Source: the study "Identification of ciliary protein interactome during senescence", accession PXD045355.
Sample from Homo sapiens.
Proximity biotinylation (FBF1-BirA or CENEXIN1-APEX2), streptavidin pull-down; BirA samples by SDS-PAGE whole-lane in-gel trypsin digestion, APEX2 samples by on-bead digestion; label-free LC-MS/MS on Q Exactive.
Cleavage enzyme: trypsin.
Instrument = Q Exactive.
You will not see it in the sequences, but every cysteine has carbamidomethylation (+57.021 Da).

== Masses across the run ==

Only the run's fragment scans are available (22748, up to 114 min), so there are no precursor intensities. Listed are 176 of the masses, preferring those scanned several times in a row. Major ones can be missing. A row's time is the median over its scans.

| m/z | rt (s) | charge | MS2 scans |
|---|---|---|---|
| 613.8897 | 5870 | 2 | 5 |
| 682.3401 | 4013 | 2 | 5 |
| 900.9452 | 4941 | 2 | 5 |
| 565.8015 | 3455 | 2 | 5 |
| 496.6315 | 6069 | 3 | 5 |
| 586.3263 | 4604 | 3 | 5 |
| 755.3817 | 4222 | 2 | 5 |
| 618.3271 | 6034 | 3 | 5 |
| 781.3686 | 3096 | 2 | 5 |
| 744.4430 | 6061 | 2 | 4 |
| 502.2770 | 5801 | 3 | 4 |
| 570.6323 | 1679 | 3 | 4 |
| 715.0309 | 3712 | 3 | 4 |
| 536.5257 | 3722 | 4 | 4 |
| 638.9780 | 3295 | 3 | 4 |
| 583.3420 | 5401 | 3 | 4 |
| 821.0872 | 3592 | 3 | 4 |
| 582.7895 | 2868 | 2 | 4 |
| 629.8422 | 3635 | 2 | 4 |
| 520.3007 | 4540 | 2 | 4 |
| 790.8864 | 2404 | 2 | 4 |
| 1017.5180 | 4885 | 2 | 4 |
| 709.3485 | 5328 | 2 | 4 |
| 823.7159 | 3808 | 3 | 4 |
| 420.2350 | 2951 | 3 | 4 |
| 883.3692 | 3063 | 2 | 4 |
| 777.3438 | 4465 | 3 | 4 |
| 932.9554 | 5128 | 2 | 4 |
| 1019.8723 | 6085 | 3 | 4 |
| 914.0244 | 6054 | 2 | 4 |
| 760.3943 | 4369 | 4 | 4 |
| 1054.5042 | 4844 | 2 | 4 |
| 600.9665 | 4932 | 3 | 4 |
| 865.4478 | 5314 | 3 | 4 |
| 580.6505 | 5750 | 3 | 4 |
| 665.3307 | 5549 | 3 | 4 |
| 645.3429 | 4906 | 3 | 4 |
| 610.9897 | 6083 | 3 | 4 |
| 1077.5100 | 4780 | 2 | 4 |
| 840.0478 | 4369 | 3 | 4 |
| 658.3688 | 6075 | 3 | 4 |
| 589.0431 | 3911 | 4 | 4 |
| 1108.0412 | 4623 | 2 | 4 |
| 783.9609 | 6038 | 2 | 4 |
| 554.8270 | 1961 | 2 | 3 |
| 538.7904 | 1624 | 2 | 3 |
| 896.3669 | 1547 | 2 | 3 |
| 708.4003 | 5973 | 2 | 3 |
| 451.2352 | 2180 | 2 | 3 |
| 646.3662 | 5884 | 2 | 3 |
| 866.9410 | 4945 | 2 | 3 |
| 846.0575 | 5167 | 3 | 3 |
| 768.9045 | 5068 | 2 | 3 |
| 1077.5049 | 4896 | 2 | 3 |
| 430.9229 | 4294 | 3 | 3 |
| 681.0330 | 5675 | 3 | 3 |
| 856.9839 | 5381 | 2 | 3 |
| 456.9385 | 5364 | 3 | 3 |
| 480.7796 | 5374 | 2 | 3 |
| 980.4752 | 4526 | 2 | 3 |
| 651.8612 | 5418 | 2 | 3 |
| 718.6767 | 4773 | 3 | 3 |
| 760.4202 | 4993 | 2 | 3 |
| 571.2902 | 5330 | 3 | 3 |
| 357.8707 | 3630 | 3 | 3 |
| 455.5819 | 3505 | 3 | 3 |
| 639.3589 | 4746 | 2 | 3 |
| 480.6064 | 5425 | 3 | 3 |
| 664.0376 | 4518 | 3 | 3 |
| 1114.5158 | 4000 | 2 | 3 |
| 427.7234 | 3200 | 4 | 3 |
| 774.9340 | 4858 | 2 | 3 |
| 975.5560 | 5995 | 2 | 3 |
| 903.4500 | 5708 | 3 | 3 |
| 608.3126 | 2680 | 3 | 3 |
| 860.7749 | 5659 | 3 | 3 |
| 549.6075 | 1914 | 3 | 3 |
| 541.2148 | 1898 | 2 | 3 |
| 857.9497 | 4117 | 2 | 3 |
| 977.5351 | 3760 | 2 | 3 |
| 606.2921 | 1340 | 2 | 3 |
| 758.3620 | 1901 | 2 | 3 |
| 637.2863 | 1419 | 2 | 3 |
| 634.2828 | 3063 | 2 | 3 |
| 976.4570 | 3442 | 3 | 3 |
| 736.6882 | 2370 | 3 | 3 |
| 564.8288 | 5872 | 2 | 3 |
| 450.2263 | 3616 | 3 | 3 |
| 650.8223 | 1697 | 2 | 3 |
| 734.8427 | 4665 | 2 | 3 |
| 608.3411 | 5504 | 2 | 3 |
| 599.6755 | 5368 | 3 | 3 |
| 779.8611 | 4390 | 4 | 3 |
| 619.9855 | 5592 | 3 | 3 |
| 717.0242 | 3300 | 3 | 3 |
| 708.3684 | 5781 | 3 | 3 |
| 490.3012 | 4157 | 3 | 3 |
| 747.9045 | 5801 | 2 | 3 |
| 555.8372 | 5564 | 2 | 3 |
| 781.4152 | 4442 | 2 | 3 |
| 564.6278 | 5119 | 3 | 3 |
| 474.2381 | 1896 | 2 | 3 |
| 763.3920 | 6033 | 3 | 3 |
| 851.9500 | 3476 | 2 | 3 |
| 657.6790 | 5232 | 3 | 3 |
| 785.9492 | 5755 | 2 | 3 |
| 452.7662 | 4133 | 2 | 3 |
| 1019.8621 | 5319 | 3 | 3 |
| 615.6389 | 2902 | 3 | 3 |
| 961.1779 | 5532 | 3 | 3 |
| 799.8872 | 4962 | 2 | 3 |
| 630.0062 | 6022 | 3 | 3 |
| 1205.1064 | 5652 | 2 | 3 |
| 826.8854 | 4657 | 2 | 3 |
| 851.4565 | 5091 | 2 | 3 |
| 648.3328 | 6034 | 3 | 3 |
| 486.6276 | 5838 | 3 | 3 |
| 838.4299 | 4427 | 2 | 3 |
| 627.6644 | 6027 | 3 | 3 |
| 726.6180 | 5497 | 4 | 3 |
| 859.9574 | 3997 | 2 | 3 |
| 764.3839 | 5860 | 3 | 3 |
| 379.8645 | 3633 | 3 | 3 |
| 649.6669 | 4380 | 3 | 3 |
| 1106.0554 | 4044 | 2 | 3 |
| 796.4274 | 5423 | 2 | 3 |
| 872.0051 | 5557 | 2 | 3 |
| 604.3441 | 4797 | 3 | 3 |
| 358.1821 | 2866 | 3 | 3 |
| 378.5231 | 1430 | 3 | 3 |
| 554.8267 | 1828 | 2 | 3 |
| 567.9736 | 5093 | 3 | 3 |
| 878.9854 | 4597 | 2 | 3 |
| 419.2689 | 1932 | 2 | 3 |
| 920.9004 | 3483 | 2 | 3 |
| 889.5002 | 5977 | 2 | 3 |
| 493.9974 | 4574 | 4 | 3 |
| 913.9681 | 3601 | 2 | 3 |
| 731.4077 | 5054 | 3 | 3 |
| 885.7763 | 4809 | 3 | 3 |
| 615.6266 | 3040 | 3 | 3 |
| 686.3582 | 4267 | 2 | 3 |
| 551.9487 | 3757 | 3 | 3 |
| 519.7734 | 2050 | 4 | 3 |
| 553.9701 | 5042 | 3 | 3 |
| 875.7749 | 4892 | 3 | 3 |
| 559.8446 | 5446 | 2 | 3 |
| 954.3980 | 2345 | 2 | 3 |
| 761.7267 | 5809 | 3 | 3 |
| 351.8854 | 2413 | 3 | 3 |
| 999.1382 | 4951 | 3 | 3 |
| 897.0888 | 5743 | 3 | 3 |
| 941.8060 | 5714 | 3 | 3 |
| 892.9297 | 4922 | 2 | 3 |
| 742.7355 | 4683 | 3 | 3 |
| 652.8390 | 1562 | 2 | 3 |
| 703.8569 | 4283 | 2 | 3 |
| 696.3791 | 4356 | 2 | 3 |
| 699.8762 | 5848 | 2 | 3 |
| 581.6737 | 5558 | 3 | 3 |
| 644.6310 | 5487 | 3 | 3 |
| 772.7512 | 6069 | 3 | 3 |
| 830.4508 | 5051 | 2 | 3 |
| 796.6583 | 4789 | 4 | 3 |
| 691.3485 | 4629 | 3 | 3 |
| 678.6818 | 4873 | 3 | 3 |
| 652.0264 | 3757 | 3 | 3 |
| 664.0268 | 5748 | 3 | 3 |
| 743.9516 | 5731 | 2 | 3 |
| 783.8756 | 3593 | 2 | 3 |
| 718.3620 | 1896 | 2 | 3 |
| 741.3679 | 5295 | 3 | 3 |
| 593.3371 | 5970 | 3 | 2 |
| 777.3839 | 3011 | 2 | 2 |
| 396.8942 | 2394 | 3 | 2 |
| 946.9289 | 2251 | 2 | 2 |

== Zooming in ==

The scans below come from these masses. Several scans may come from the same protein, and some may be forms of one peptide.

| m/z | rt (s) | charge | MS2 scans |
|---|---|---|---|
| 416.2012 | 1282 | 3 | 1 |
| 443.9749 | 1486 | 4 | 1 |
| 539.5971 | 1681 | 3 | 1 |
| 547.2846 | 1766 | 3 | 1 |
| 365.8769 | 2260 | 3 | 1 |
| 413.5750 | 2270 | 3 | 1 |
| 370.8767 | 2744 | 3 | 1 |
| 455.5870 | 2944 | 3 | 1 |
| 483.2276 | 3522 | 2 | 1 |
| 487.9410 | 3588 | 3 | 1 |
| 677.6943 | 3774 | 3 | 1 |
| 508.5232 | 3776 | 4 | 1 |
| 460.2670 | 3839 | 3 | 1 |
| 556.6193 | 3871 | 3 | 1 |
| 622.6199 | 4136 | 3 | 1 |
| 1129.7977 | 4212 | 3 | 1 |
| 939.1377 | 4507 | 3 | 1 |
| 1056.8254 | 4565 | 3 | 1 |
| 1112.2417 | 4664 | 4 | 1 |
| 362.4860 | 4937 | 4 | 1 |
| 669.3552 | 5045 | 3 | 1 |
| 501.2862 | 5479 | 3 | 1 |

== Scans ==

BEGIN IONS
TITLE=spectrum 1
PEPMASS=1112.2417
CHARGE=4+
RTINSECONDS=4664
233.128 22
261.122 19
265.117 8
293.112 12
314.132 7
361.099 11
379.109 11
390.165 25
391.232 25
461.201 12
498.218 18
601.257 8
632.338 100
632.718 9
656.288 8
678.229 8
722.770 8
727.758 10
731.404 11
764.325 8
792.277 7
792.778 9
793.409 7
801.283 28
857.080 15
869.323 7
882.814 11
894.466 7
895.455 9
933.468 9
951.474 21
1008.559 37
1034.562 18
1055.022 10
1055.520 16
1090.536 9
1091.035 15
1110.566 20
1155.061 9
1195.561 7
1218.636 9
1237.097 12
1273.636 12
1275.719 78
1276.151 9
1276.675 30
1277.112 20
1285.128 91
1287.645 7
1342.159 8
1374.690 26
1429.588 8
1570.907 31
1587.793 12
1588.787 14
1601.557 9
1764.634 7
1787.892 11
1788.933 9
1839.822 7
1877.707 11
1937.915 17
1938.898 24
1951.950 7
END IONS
Interpretation: MSCMDNKDGSCSVEYIPYEAGTYSLNVTYGGHQVPGSPFK, very likely, 90%
Source protein: Filamin-A (FLNA, P21333)
Labelled peaks: 391.232 = y3 | 632.338 = y6 | 731.404 = y7 | 1110.566 = y11 | 1273.636 = y12 | 1374.690 = y13 | 1587.793 = y15 | 1787.892 = y17 | 894.466 = y17++ | 1055.022 = y20++ | 1090.536 = y21++ | 1155.061 = y22++ | 1285.128 = y24++ | 857.080 = y24+++ | 379.109 = b3 | 1601.557 = b14 | 801.283 = b14++ | 1764.634 = b15 | 882.814 = b15++ | 1877.707 = b16 | 361.099 = b3-H2O | 678.229 = b12-H2O++ | 727.758 = b13-H2O++ | 792.277 = b14-H2O++ | 792.778 = b14-NH3++ | 233.128 = int. PY-CO | 261.122 = int. PY | 265.117 = int. TY | 293.112 = int. EY | 390.165 = int. PYE | 461.201 = int. PYEA | 1055.520 = y20++ iso1 | 1091.035 = y21++ iso1 | 1588.787 = y15 iso1

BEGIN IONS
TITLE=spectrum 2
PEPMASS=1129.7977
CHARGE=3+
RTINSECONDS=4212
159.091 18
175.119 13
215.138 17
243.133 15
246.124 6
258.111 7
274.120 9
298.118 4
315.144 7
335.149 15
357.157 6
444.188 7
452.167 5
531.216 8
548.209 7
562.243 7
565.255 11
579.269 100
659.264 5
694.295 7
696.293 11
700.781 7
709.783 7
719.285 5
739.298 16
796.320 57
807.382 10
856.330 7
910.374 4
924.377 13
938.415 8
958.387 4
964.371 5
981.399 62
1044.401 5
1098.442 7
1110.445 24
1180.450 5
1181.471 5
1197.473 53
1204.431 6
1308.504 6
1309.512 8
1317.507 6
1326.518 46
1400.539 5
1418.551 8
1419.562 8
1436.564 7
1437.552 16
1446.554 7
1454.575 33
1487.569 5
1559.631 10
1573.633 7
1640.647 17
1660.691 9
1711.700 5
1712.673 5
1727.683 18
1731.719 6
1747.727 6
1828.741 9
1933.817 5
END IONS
Interpretation: IEPCGHLMCTSCLTSWQESEGQGCPFCR, near certain, 99%
Source protein: E3 ubiquitin-protein ligase CBL (CBL, P22681)
Labelled peaks: 175.119 = y1 | 335.149 = y2 | 579.269 = y4 | 739.298 = y5 | 796.320 = y6 | 924.377 = y7 | 981.399 = y8 | 1110.445 = y9 | 1197.473 = y10 | 1326.518 = y11 | 1454.575 = y12 | 1640.647 = y13 | 1727.683 = y14 | 1828.741 = y15 | 243.133 = b2 | 694.295 = b6 | 807.382 = b7 | 938.415 = b8 | 1098.442 = b9 | 1446.554 = b12 | 1559.631 = b13 | 1660.691 = b14 | 1747.727 = b15 | 562.243 = y4-NH3 | 964.371 = y8-NH3 | 1180.450 = y10-NH3 | 1308.504 = y11-H2O | 1436.564 = y12-H2O | 1437.552 = y12-NH3 | 215.138 = a2 | 274.120 = int. CL | 315.144 = int. WQ | 444.188 = int. WQE | 452.167 = int. PCGH | 531.216 = int. SWQE | 565.255 = int. PCGHL | 696.293 = int. PCGHLM | 159.091 = W immonium | 1309.512 = y11-H2O iso1

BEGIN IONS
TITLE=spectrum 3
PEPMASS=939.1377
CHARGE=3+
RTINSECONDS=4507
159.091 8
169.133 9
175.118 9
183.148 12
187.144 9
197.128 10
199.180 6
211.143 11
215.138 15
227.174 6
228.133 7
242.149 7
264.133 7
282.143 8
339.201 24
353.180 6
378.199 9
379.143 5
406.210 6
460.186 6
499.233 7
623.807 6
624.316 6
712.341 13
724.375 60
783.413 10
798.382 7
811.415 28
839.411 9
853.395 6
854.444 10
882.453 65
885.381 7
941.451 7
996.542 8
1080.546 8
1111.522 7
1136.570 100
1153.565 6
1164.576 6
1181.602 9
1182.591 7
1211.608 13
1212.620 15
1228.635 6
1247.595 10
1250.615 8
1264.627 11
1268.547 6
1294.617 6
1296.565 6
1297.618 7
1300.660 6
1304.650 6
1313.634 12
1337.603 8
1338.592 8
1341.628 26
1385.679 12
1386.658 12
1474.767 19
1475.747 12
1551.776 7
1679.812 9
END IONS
Interpretation: RANNNAAVAPTTCPLQPVTDPFAFSR, very likely, 90%
Source protein: Protein transport protein Sec16A (SEC16A, O15027)
Labelled peaks: 175.118 = y1 | 724.375 = y6 | 839.411 = y7 | 1136.570 = y10 | 1264.627 = y11 | 1474.767 = y13 | 1294.617 = y24++ | 712.341 = b7 | 811.415 = b8 | 406.210 = b8++ | 882.453 = b9 | 1080.546 = b11 | 1181.602 = b12 | 1341.628 = b13 | 1551.776 = b15 | 1679.812 = b16 | 1247.595 = y11-NH3 | 623.807 = y11-H2O++ | 1164.576 = b12-NH3 | 1313.634 = a13 | 169.133 = int. PV-CO | 183.148 = int. PL-CO | 197.128 = int. PV | 211.143 = int. PL | 242.149 = int. LQ | 339.201 = int. PLQ | 460.186 = int. PTTC | 499.233 = int. CPLQ

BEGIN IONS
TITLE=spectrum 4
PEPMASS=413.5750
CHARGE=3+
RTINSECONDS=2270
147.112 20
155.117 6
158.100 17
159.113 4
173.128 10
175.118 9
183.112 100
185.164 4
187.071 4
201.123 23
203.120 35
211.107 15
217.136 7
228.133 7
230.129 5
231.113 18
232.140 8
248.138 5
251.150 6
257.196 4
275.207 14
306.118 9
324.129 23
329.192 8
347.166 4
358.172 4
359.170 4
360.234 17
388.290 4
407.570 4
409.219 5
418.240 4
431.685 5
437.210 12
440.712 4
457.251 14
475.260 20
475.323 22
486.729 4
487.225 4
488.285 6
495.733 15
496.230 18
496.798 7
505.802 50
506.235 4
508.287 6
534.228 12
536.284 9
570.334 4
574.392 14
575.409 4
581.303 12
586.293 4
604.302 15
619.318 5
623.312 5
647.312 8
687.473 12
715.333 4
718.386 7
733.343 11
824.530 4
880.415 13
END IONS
Interpretation: EVGEHLVSIKK, near certain, 99%
Source protein: Filamin-B (FLNB, O75369)
Labelled peaks: 147.112 = y1 | 275.207 = y2 | 388.290 = y3 | 475.323 = y4 | 574.392 = y5 | 687.473 = y6 | 824.530 = y7 | 505.802 = y9++ | 257.196 = y2-H2O | 496.798 = y9-H2O++ | 211.107 = b2-H2O | 534.228 = b5-H2O | 647.312 = b6-H2O | 201.123 = a2 | 407.570 = p-H2O+++ | 306.118 = int. GEH-H2O | 324.129 = int. GEH | 437.210 = int. GEHL

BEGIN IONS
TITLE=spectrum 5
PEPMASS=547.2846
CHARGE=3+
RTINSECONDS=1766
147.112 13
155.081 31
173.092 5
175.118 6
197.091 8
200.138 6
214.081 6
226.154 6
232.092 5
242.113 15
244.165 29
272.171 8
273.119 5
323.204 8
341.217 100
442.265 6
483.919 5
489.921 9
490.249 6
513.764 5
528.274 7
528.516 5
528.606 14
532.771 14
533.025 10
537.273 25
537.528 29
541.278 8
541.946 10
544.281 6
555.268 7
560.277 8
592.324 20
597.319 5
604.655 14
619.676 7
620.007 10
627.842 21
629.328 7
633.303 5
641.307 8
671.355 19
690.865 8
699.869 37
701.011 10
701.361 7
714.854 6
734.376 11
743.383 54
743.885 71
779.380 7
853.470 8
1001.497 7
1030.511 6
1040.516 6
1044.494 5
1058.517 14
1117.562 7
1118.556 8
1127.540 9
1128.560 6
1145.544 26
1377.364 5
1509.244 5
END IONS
Interpretation: GPSGSASSRPGVSATPPK, near certain, 99%
Source protein: Microtubule-associated protein 1S (MAP1S, Q66K74)
Labelled peaks: 147.112 = y1 | 244.165 = y2 | 341.217 = y3 | 442.265 = y4 | 853.470 = y9 | 592.324 = y12++ | 627.842 = y13++ | 671.355 = y14++ | 699.869 = y15++ | 743.383 = y16++ | 528.274 = y17+++ | 155.081 = b2 | 242.113 = b3 | 1040.516 = b12 | 1127.540 = b13 | 226.154 = y2-H2O | 323.204 = y3-H2O | 690.865 = y15-H2O++ | 734.376 = y16-H2O++ | 555.268 = b13-H2O++ | 641.307 = b15-H2O++ | 541.278 = p-H2O+++ | 173.092 = int. AT | 214.081 = int. SGS-H2O | 232.092 = int. SGS | 743.885 = y16++ iso1

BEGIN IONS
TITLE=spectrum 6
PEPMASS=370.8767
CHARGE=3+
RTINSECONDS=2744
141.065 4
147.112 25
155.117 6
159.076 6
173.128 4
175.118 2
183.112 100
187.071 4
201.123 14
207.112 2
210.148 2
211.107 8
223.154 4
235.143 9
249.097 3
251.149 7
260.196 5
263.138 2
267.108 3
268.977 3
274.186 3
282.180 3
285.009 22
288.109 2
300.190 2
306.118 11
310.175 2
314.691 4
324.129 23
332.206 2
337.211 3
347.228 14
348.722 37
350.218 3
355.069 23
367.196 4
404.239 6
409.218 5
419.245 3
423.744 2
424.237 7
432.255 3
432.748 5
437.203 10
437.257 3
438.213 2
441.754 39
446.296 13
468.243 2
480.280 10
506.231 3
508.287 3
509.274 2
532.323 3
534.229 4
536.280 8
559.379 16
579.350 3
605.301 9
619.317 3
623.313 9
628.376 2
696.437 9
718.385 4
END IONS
Relative to scan 4, this peptide measures about 128.09 Da lighter. The peaks in common include that scan's y1. Shifted by that mass: scan 4's y3 to 260.196 (y2 here), y4 to 347.228 (y3 here), y5 to 446.296 (y4 here), y6 to 559.379 (y5 here), y7 to 696.437 (y6 here).
Interpretation: EVGEHLVSIK, near certain, 99%
Source protein: Filamin-B (FLNB, O75369)
Labelled peaks: 147.112 = y1 | 260.196 = y2 | 347.228 = y3 | 446.296 = y4 | 559.379 = y5 | 696.437 = y6 | 348.722 = y6++ | 441.754 = y8++ | 404.239 = y7-H2O++ | 432.748 = y8-H2O++ | 211.107 = b2-H2O | 534.229 = b5-H2O | 201.123 = a2 | 282.180 = int. LVS-H2O | 300.190 = int. LVS | 306.118 = int. GEH-H2O | 324.129 = int. GEH | 350.218 = int. HLV

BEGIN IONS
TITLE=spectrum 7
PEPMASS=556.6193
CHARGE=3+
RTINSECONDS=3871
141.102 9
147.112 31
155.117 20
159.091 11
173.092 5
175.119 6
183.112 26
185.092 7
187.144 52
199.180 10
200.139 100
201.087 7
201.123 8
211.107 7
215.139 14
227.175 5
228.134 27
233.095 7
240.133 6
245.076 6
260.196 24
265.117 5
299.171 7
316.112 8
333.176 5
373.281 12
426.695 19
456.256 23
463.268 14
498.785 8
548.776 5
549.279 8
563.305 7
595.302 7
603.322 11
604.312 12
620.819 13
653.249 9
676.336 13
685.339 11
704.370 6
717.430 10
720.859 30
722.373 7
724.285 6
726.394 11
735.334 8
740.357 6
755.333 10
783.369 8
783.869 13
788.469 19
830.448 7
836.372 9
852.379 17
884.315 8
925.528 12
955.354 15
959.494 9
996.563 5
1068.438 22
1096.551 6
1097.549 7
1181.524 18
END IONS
Interpretation: NLAEDEAHACAILIK, near certain, 99%
Source protein: Lethal(2) giant larvae protein homolog 1 (LLGL1, Q15334)
Labelled peaks: 147.112 = y1 | 260.196 = y2 | 373.281 = y3 | 187.144 = y3++ | 717.430 = y6 | 788.469 = y7 | 925.528 = y8 | 463.268 = y8++ | 996.563 = y9 | 498.785 = y9++ | 563.305 = y10++ | 620.819 = y11++ | 685.339 = y12++ | 720.859 = y13++ | 228.134 = b2 | 299.171 = b3 | 676.336 = y12-H2O++ | 211.107 = b2-NH3 | 200.139 = a2 | 173.092 = int. AE-CO | 199.180 = int. IL-CO | 201.087 = int. AE | 227.175 = int. IL | 245.076 = int. ED | 316.112 = int. AED

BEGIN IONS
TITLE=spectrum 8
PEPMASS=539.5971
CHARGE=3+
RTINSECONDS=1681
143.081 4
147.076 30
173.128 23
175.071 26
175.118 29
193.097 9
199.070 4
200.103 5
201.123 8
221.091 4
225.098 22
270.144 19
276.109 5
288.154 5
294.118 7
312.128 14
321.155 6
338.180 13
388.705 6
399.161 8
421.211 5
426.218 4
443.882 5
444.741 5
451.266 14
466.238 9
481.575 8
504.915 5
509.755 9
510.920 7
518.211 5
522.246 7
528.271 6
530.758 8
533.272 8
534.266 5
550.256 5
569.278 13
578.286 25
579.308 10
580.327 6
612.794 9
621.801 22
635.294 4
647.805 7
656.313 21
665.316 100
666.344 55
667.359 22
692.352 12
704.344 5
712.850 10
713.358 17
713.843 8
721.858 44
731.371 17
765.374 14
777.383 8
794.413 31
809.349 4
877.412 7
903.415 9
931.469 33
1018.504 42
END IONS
Interpretation: SSLSSHSHQSQIYR, near certain, 99%
Source protein: Protein transport protein Sec16A (SEC16A, O15027)
Labelled peaks: 175.118 = y1 | 338.180 = y2 | 451.266 = y3 | 794.413 = y6 | 931.469 = y7 | 466.238 = y7++ | 1018.504 = y8 | 509.755 = y8++ | 578.286 = y9++ | 621.801 = y10++ | 665.316 = y11++ | 443.882 = y11+++ | 721.858 = y12++ | 481.575 = y12+++ | 765.374 = y13++ | 175.071 = b2 | 288.154 = b3 | 321.155 = y2-NH3 | 777.383 = y6-NH3 | 388.705 = y6-H2O++ | 569.278 = y9-H2O++ | 612.794 = y10-H2O++ | 656.313 = y11-H2O++ | 712.850 = y12-H2O++ | 270.144 = b3-H2O | 147.076 = a2 | 173.128 = int. SL-CO | 201.123 = int. SL | 225.098 = int. SH | 294.118 = int. SSH-H2O | 312.128 = int. SSH | 399.161 = int. SSHS

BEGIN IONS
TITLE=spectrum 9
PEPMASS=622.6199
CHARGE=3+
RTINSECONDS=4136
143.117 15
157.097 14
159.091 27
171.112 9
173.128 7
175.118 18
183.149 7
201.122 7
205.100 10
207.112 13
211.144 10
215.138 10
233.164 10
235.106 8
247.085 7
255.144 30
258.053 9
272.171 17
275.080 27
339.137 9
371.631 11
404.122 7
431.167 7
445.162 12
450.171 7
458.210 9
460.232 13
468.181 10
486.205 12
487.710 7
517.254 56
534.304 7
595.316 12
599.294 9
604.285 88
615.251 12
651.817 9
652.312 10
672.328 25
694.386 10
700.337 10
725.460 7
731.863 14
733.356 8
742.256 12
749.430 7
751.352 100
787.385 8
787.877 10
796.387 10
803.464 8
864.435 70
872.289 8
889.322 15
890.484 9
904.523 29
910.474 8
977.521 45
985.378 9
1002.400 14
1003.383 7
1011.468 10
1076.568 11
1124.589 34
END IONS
Interpretation: NCESGGHFIIFSGGMPR, near certain, 99%
Source protein: Lethal(2) giant larvae protein homolog 1 (LLGL1, Q15334)
Labelled peaks: 175.118 = y1 | 272.171 = y2 | 460.232 = y4 | 517.254 = y5 | 604.285 = y6 | 751.352 = y7 | 864.435 = y8 | 977.521 = y9 | 1124.589 = y10 | 731.863 = y14++ | 796.387 = y15++ | 275.080 = b2 | 404.122 = b3 | 742.256 = b7 | 371.631 = b7++ | 889.322 = b8 | 445.162 = b8++ | 1002.400 = b9 | 255.144 = y2-NH3 | 787.385 = y15-H2O++ | 787.877 = y15-NH3++ | 258.053 = b2-NH3 | 872.289 = b8-NH3 | 985.378 = b9-NH3 | 247.085 = a2 | 207.112 = int. FS-CO | 235.106 = int. FS | 339.137 = int. SGGH

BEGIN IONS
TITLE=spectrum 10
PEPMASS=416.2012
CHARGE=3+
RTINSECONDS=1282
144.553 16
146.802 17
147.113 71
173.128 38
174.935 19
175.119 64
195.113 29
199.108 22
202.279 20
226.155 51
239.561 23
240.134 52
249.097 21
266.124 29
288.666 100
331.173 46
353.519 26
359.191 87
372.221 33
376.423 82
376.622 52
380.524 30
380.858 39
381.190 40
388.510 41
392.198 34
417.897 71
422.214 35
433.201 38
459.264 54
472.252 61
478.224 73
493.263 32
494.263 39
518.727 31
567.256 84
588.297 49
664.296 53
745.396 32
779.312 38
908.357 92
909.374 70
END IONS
Interpretation: IPKEDGESTDR, near certain, 99%
Source protein: Breakpoint cluster region protein (BCR, P11274)
Labelled peaks: 175.119 = y1 | 478.224 = y4 | 779.312 = y7 | 908.357 = y8 | 518.727 = y9++ | 567.256 = y10++

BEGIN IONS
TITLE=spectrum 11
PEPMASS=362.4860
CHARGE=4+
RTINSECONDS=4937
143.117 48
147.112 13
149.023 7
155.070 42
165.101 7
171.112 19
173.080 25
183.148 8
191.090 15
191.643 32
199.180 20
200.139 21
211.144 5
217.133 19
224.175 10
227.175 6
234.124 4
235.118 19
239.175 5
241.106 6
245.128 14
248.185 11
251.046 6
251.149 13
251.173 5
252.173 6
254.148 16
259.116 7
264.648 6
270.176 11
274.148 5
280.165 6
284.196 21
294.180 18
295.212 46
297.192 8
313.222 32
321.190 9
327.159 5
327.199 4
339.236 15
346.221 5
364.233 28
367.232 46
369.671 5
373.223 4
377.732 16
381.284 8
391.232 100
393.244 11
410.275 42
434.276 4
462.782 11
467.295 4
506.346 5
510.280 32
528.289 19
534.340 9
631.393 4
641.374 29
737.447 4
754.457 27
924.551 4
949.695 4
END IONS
Interpretation: AKLPLGLLLHPFK, near certain, 99%
Source protein: Protein transport protein Sec24A (SEC24A, O95486)
Labelled peaks: 147.112 = y1 | 294.180 = y2 | 391.232 = y3 | 528.289 = y4 | 264.648 = y4++ | 641.374 = y5 | 321.190 = y5++ | 754.457 = y6 | 377.732 = y6++ | 434.276 = y7++ | 462.782 = y8++ | 200.139 = b2 | 313.222 = b3 | 410.275 = b4 | 373.223 = y3-H2O | 510.280 = y4-H2O | 295.212 = b3-H2O | 393.244 = b4-NH3 | 143.117 = int. LG-CO | 171.112 = int. LG | 183.148 = int. LP-CO | 199.180 = int. LL-CO | 211.144 = int. LP | 217.133 = int. PF-CO | 227.175 = int. LL | 235.118 = int. HP | 245.128 = int. PF | 251.149 = int. LH | 284.196 = int. LGL | 339.236 = int. KLP | 364.233 = int. LLH

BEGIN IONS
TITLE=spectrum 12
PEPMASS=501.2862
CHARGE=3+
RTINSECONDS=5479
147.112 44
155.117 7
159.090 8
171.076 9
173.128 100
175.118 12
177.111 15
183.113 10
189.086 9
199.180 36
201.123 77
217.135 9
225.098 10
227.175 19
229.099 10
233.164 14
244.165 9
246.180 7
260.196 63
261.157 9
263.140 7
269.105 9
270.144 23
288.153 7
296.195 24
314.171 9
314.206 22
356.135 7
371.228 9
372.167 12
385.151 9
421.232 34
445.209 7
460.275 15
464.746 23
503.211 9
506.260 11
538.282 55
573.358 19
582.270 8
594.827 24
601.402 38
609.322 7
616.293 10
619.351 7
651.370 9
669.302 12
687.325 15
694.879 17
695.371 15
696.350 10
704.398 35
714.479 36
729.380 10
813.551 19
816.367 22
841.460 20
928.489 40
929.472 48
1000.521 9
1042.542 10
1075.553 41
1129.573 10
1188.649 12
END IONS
Interpretation: LSLIFSHMLAELK, likely, 80%; LSLIFSHMLAEIK, long shot, 15%
These differ only by I and L, which have the same mass.
Source protein: E3 ubiquitin-protein ligase CBL (CBL, P22681) (or a close relative)
Labelled peaks for the leading candidate: 147.112 = y1 | 260.196 = y2 | 460.275 = y4 | 573.358 = y5 | 704.398 = y6 | 841.460 = y7 | 421.232 = y7++ | 928.489 = y8 | 464.746 = y8++ | 1075.553 = y9 | 538.282 = y9++ | 1188.649 = y10 | 594.827 = y10++ | 651.370 = y11++ | 694.879 = y12++ | 201.123 = b2 | 314.206 = b3 | 371.228 = y3-H2O | 183.113 = b2-H2O | 296.195 = b3-H2O | 173.128 = a2 | 199.180 = int. LI-CO | 225.098 = int. SH | 227.175 = int. LI | 233.164 = int. IF-CO | 261.157 = int. IF | 269.105 = int. HM | 314.171 = int. LAE | 356.135 = int. SHM | 372.167 = int. FSH | 445.209 = int. MLAE

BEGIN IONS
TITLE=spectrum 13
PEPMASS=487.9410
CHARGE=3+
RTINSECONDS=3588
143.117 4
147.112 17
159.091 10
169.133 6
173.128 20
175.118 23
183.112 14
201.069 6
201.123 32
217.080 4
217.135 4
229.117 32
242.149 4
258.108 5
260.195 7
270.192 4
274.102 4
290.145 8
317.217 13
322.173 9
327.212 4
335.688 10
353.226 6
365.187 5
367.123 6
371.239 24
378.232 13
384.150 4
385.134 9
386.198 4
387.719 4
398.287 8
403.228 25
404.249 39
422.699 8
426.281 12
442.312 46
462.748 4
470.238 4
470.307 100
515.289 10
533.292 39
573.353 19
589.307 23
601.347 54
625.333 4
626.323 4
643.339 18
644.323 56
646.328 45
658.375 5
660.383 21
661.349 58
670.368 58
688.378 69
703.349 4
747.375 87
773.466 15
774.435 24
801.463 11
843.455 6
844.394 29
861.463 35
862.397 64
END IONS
Interpretation: RLTVMSLQESGLK, near certain, 99%
Source protein: Filamin-B (FLNB, O75369)
Labelled peaks: 147.112 = y1 | 260.195 = y2 | 317.217 = y3 | 404.249 = y4 | 533.292 = y5 | 661.349 = y6 | 774.435 = y7 | 387.719 = y7++ | 861.463 = y8 | 270.192 = b2 | 371.239 = b3 | 470.307 = b4 | 601.347 = b5 | 688.378 = b6 | 801.463 = b7 | 643.339 = y6-H2O | 644.323 = y6-NH3 | 322.173 = y6-H2O++ | 843.455 = y8-H2O | 353.226 = b3-H2O | 670.368 = b6-H2O | 335.688 = b6-H2O++ | 442.312 = a4 | 573.353 = a5 | 660.383 = a6 | 773.466 = a7 | 173.128 = int. TV-CO | 183.112 = int. TV-H2O | 201.123 = int. TV | 217.080 = int. ES | 242.149 = int. LQ | 258.108 = int. QE | 274.102 = int. ESG
Probably co-isolated: IDTGWLDR (2+), giving 175.118 = y1 | 229.117 = b2 | 290.145 = y2 | 403.228 = y3 | 589.307 = y4 | 646.328 = y5 | 747.375 = y6 | 862.397 = y7

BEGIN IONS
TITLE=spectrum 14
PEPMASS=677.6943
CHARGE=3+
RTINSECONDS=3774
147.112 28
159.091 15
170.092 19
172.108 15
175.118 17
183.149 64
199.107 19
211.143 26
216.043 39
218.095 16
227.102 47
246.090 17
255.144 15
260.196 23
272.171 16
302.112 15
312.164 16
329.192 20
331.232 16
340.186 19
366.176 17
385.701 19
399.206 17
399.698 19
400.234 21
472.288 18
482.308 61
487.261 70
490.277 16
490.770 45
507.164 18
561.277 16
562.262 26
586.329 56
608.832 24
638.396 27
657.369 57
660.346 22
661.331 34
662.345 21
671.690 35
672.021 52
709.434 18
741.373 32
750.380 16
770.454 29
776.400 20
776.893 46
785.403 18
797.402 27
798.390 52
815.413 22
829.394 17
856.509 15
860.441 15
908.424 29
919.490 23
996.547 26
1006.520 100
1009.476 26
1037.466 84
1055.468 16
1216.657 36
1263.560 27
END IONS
Interpretation: QALHEVHPISSGLEAMALK, very likely, 90%
Source protein: E3 ubiquitin-protein ligase CBL (CBL, P22681)
Labelled peaks: 147.112 = y1 | 260.196 = y2 | 331.232 = y3 | 919.490 = y9 | 1006.520 = y10 | 1216.657 = y12 | 608.832 = y12++ | 815.413 = b7 | 785.403 = b15++ | 561.277 = b5-H2O | 562.262 = b5-NH3 | 660.346 = b6-H2O | 661.331 = b6-NH3 | 797.402 = b7-H2O | 798.390 = b7-NH3 | 399.206 = b7-H2O++ | 399.698 = b7-NH3++ | 741.373 = b14-NH3++ | 776.400 = b15-H2O++ | 776.893 = b15-NH3++ | 172.108 = a2 | 671.690 = p-H2O+++ | 672.021 = p-NH3+++ | 366.176 = int. HEV

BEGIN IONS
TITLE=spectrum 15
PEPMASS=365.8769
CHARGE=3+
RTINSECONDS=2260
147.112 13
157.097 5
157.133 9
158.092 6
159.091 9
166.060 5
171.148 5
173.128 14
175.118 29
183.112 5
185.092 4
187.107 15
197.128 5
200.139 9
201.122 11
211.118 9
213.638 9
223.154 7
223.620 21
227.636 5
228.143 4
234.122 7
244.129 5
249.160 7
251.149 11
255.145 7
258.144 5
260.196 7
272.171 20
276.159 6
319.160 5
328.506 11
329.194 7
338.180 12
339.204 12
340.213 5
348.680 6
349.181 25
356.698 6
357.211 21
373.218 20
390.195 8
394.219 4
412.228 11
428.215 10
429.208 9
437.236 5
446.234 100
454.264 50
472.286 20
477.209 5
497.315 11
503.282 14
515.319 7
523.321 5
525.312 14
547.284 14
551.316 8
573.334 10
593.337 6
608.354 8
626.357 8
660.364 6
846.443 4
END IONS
Interpretation: DKLPPVPSSR, near certain, 99%
Source protein: E3 ubiquitin-protein ligase CBL (CBL, P22681)
Labelled peaks: 175.118 = y1 | 349.181 = y3 | 446.234 = y4 | 223.620 = y4++ | 244.129 = b2 | 357.211 = b3 | 454.264 = b4 | 227.636 = b4++ | 551.316 = b5 | 276.159 = b5++ | 158.092 = y1-NH3 | 429.208 = y4-NH3 | 339.204 = b3-H2O | 437.236 = b4-NH3 | 523.321 = a5 | 157.097 = int. PS-CO | 185.092 = int. PS | 197.128 = int. PV

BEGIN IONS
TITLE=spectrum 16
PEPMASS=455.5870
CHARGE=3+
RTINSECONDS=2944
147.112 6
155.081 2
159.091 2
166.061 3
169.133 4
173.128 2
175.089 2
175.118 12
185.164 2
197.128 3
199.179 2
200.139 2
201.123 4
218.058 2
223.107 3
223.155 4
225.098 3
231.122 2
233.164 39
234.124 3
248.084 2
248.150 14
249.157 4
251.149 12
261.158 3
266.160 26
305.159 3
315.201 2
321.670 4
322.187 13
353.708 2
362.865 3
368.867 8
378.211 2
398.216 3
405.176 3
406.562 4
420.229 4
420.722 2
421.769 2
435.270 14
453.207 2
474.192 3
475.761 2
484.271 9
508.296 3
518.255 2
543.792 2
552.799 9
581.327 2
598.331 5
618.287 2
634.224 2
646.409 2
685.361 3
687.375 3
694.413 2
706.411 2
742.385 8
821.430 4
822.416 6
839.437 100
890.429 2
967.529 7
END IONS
Interpretation: FIHKPGSYIFR, near certain, 99%
Source protein: E3 ubiquitin-protein ligase CBL (CBL, P22681)
Labelled peaks: 175.118 = y1 | 322.187 = y2 | 435.270 = y3 | 598.331 = y4 | 685.361 = y5 | 742.385 = y6 | 839.437 = y7 | 967.529 = y8 | 484.271 = y8++ | 552.799 = y9++ | 368.867 = y9+++ | 406.562 = y10+++ | 261.158 = b2 | 398.216 = b3 | 305.159 = y2-NH3 | 821.430 = y7-H2O | 822.416 = y7-NH3 | 475.761 = y8-NH3++ | 543.792 = y9-H2O++ | 508.296 = b4-H2O | 233.164 = a2 | 155.081 = int. PG | 223.155 = int. IH-CO | 251.149 = int. IH | 266.160 = int. HK | 405.176 = int. PGSY | 518.255 = int. PGSYI

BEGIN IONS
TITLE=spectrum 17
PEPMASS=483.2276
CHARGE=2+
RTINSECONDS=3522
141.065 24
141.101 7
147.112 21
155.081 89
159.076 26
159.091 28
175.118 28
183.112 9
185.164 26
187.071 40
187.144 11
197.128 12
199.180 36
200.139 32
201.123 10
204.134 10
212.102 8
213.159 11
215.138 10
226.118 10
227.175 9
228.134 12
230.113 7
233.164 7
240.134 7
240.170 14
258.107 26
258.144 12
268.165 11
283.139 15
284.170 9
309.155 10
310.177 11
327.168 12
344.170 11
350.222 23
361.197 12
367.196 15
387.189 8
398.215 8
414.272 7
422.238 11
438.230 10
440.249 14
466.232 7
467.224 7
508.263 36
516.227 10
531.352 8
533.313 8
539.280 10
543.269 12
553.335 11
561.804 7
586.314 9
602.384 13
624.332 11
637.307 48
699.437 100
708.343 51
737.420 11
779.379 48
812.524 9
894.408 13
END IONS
Interpretation: ADAAEFWR, near certain, 99%
Source protein: E3 ubiquitin-protein ligase CBL (CBL, P22681) (or a close relative)
Labelled peaks: 175.118 = y1 | 361.197 = y2 | 508.263 = y3 | 637.307 = y4 | 708.343 = y5 | 779.379 = y6 | 894.408 = y7 | 187.071 = b2 | 258.107 = b3 | 344.170 = y2-NH3 | 159.076 = a2 | 230.113 = a3 | 159.091 = W immonium
Probably co-isolated: GPLPAGTILK (2+), giving 147.112 = y1 | 155.081 = b2 | 268.165 = b3 | 531.352 = y5 | 602.384 = y6 | 699.437 = y7 | 812.524 = y8

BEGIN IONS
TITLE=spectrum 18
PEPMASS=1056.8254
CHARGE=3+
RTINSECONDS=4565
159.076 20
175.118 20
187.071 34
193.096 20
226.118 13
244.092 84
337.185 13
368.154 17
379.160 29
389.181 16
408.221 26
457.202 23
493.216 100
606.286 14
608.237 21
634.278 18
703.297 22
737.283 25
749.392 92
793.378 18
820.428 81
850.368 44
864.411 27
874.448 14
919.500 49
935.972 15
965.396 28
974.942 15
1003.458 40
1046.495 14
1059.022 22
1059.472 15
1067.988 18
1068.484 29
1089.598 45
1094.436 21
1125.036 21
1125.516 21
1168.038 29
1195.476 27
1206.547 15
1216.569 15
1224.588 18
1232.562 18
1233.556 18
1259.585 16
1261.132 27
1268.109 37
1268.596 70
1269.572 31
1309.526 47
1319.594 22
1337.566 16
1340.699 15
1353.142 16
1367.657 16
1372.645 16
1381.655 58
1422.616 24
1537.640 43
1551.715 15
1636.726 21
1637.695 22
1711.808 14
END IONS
Interpretation: DAGYGGLSLSIEGPSKVDINTEDLEDGTCR, near certain, 99%
Source protein: Filamin-A (FLNA, P21333)
Labelled peaks: 175.118 = y1 | 493.216 = y4 | 608.237 = y5 | 737.283 = y6 | 850.368 = y7 | 965.396 = y8 | 1094.436 = y9 | 1195.476 = y10 | 1309.526 = y11 | 1422.616 = y12 | 1537.640 = y13 | 1636.726 = y14 | 974.942 = y17++ | 1003.458 = y18++ | 1067.988 = y19++ | 1168.038 = y21++ | 1224.588 = y22++ | 1268.109 = y23++ | 1353.142 = y25++ | 1381.655 = y26++ | 187.071 = b2 | 244.092 = b3 | 634.278 = b7 | 1059.472 = y19-NH3++ | 1259.585 = y23-NH3++ | 1372.645 = y26-H2O++ | 703.297 = b8-H2O | 159.076 = a2 | 606.286 = a7 | 1068.484 = y19++ iso1

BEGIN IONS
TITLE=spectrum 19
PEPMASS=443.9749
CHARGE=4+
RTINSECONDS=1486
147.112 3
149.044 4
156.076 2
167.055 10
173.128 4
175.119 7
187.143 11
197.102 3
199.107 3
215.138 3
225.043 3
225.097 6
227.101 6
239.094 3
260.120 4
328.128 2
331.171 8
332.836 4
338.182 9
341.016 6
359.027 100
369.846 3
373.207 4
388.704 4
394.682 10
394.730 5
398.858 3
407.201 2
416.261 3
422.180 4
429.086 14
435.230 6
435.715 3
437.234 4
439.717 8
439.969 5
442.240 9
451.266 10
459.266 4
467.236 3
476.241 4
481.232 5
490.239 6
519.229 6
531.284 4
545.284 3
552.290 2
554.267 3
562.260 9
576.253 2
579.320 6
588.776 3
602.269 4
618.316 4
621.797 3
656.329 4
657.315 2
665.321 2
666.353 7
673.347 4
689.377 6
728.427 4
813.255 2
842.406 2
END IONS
Relative to scan 8, the neutral mass is about 156.10 Da heavier. Recurring here: scan 8's y1, y2, y3, y10++ and y11++. Shifted by that mass: that scan's b2 to 331.171 (b3 here).
Interpretation: RSSLSSHSHQSQIYR, near certain, 99%
Source protein: Protein transport protein Sec16A (SEC16A, O15027)
Labelled peaks: 175.119 = y1 | 338.182 = y2 | 451.266 = y3 | 579.320 = y4 | 666.353 = y5 | 621.797 = y10++ | 665.321 = y11++ | 331.171 = b3 | 531.284 = b5 | 618.316 = b6 | 842.406 = b8 | 490.239 = b9++ | 554.267 = b10++ | 369.846 = b10+++ | 398.858 = b11+++ | 388.704 = y6-H2O++ | 481.232 = b9-H2O++ | 588.776 = b11-H2O++ | 439.717 = p-NH3++++ | 439.969 = p-NH3++++ iso1

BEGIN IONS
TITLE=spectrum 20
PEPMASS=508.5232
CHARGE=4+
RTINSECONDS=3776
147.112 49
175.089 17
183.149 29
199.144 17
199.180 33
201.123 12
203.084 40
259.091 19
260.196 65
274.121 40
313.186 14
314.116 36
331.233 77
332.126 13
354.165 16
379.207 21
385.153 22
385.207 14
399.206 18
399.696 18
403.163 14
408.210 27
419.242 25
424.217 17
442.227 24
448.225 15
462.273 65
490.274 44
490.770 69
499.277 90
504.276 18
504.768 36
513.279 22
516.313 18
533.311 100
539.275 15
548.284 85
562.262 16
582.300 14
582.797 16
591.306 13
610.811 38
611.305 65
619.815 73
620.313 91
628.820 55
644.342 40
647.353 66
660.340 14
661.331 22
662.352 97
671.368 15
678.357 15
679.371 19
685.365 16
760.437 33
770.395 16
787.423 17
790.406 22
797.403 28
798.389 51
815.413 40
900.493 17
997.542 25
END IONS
The same neutral mass as scan 14, at another charge and at about the same time. Shared peaks include scan 14's b7, y1, y2 and y3.
Interpretation: QALHEVHPISSGLEAMALK, near certain, 99%
Source protein: E3 ubiquitin-protein ligase CBL (CBL, P22681)
Labelled peaks: 147.112 = y1 | 260.196 = y2 | 331.233 = y3 | 462.273 = y4 | 533.311 = y5 | 662.352 = y6 | 313.186 = b3 | 678.357 = b6 | 815.413 = b7 | 408.210 = b7++ | 513.279 = b9++ | 628.820 = b12++ | 685.365 = b13++ | 644.342 = y6-H2O | 562.262 = b5-NH3 | 660.340 = b6-H2O | 661.331 = b6-NH3 | 797.403 = b7-H2O | 798.389 = b7-NH3 | 399.206 = b7-H2O++ | 399.696 = b7-NH3++ | 448.225 = b8-NH3++ | 504.768 = b9-NH3++ | 548.284 = b10-NH3++ | 619.815 = b12-H2O++ | 620.313 = b12-NH3++ | 787.423 = a7 | 175.089 = int. AM-CO | 201.123 = int. IS | 203.084 = int. AM | 274.121 = int. AMA | 314.116 = int. EAM-H2O | 332.126 = int. EAM | 385.207 = int. PISS | 403.163 = int. EAMA | 442.227 = int. PISSG

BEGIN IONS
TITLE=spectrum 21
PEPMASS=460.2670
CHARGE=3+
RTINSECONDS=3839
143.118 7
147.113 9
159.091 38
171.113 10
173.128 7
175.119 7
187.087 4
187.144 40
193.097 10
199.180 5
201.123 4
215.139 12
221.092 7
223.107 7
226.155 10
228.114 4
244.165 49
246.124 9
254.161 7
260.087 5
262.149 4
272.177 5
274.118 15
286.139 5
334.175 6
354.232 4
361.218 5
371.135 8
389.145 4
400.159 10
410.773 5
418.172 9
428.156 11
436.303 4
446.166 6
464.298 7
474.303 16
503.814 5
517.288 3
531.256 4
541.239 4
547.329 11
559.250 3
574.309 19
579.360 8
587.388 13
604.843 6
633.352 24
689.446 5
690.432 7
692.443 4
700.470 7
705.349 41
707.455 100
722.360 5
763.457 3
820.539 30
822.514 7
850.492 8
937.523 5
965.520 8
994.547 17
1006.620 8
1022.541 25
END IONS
Interpretation: LGDSWLPRPIPK, near certain, 99%
Source protein: E3 ubiquitin-protein ligase CBL (CBL, P22681)
Labelled peaks: 147.113 = y1 | 244.165 = y2 | 707.455 = y6 | 354.232 = y6++ | 820.539 = y7 | 410.773 = y7++ | 1006.620 = y8 | 503.814 = y8++ | 547.329 = y9++ | 604.843 = y10++ | 633.352 = y11++ | 171.113 = b2 | 286.139 = b3 | 559.250 = b5 | 1022.541 = b9 | 226.155 = y2-H2O | 690.432 = y6-NH3 | 541.239 = b5-H2O | 143.118 = a2 | 531.256 = a5 | 994.547 = a9 | 246.124 = int. SW-CO | 254.161 = int. PR | 260.087 = int. GDS | 274.118 = int. SW | 371.135 = int. DSW-H2O | 389.145 = int. DSW | 446.166 = int. GDSW | 464.298 = int. LPRP | 159.091 = W immonium

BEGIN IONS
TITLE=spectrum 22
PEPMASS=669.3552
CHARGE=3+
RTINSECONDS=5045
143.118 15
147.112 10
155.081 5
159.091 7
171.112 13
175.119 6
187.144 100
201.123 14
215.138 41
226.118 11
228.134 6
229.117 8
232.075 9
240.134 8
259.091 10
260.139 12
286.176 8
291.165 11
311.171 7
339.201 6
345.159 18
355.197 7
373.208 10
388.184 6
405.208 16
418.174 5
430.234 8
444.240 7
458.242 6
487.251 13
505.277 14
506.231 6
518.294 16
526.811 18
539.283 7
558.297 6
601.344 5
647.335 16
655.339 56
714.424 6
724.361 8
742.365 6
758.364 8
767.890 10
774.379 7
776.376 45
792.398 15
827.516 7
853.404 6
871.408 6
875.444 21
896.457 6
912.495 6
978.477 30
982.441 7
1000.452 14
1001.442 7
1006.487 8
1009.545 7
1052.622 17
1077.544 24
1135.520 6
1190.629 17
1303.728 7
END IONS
Interpretation: TLASVCALLVWHPAGPGEK, near certain, 99%
Source protein: Microtubule-associated protein 1S (MAP1S, Q66K74)
Labelled peaks: 147.112 = y1 | 430.234 = y4 | 487.251 = y5 | 655.339 = y7 | 792.398 = y8 | 978.477 = y9 | 1077.544 = y10 | 539.283 = y10++ | 1190.629 = y11 | 767.890 = y14++ | 896.457 = y17++ | 215.138 = b2 | 286.176 = b3 | 373.208 = b4 | 774.379 = y8-H2O | 388.184 = y8-NH3++ | 355.197 = b4-H2O | 187.144 = a2 | 155.081 = int. GP | 226.118 = int. PAG | 232.075 = int. CA | 345.159 = int. CAL | 418.174 = int. ASVC | 458.242 = int. CALL | 159.091 = W immonium
Probably co-isolated: VAGTGEGGLEEMVEELNSGK (3+), giving 171.112 = b2 | 228.134 = b3 | 291.165 = y3 | 405.208 = y4 | 518.294 = y5 | 647.335 = y6 | 776.376 = y7 | 871.408 = b10 | 875.444 = y8 | 1000.452 = b11 | 1006.487 = y9

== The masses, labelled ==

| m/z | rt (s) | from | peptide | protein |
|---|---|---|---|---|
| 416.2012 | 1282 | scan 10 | IPKEDGESTDR | BCR |
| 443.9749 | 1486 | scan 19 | RSSLSSHSHQSQIYR | SEC16A |
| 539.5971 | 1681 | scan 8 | SSLSSHSHQSQIYR | SEC16A |
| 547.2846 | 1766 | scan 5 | GPSGSASSRPGVSATPPK | MAP1S |
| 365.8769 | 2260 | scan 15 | DKLPPVPSSR | CBL |
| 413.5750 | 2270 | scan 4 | EVGEHLVSIKK | FLNB |
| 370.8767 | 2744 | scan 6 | EVGEHLVSIK | FLNB |
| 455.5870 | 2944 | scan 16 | FIHKPGSYIFR | CBL |
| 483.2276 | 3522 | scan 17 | ADAAEFWR | CBL (or a close relative) |
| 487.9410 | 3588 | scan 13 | RLTVMSLQESGLK | FLNB |
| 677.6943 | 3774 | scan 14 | QALHEVHPISSGLEAMALK | CBL |
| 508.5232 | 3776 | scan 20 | QALHEVHPISSGLEAMALK | CBL |
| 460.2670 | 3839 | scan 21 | LGDSWLPRPIPK | CBL |
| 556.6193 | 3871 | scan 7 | NLAEDEAHACAILIK | LLGL1 |
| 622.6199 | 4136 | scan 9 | NCESGGHFIIFSGGMPR | LLGL1 |
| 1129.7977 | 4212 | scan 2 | IEPCGHLMCTSCLTSWQESEGQGCPFCR | CBL |
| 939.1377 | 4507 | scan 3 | RANNNAAVAPTTCPLQPVTDPFAFSR | SEC16A |
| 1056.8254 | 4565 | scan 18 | DAGYGGLSLSIEGPSKVDINTEDLEDGTCR | FLNA |
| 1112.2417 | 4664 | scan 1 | MSCMDNKDGSCSVEYIPYEAGTYSLNVTYGGHQVPGSPFK | FLNA |
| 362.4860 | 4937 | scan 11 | AKLPLGLLLHPFK | SEC24A |
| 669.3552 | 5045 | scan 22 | TLASVCALLVWHPAGPGEK | MAP1S |
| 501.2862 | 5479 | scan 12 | LSLIFSHMLAELK (I or L uncertain) | CBL (or a close relative) |

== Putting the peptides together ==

- Scans 1 and 18: 2 peptides of Filamin-A (FLNA, P21333). These scans cover residues 1400-1439 and 2074-2103 of its 2647 residues.
- Scans 2, 12, 14, 15, 16, 17, 20 and 21: 7 peptides of E3 ubiquitin-protein ligase CBL (CBL, P22681). These scans cover residues 154-166, 184-191, 207-225, 284-294, 393-420 and 576-597 of its 906 residues. 2 of the peptides could also come from a close relative.
- Scans 3, 8 and 19: 3 peptides of Protein transport protein Sec16A (SEC16A, O15027). These scans cover residues 34-59 and 1367-1381 of its 2357 residues.
- Scans 4, 6 and 13: 3 peptides of Filamin-B (FLNB, O75369). These scans cover residues 1970-1980 and 2289-2301 of its 2602 residues.
- Scans 5 and 22: 2 peptides of Microtubule-associated protein 1S (MAP1S, Q66K74). These scans cover residues 408-426 and 927-944 of its 1059 residues.
- Scans 7 and 9: 2 peptides of Lethal(2) giant larvae protein homolog 1 (LLGL1, Q15334). These scans cover residues 298-314 and 1050-1064 of its 1064 residues.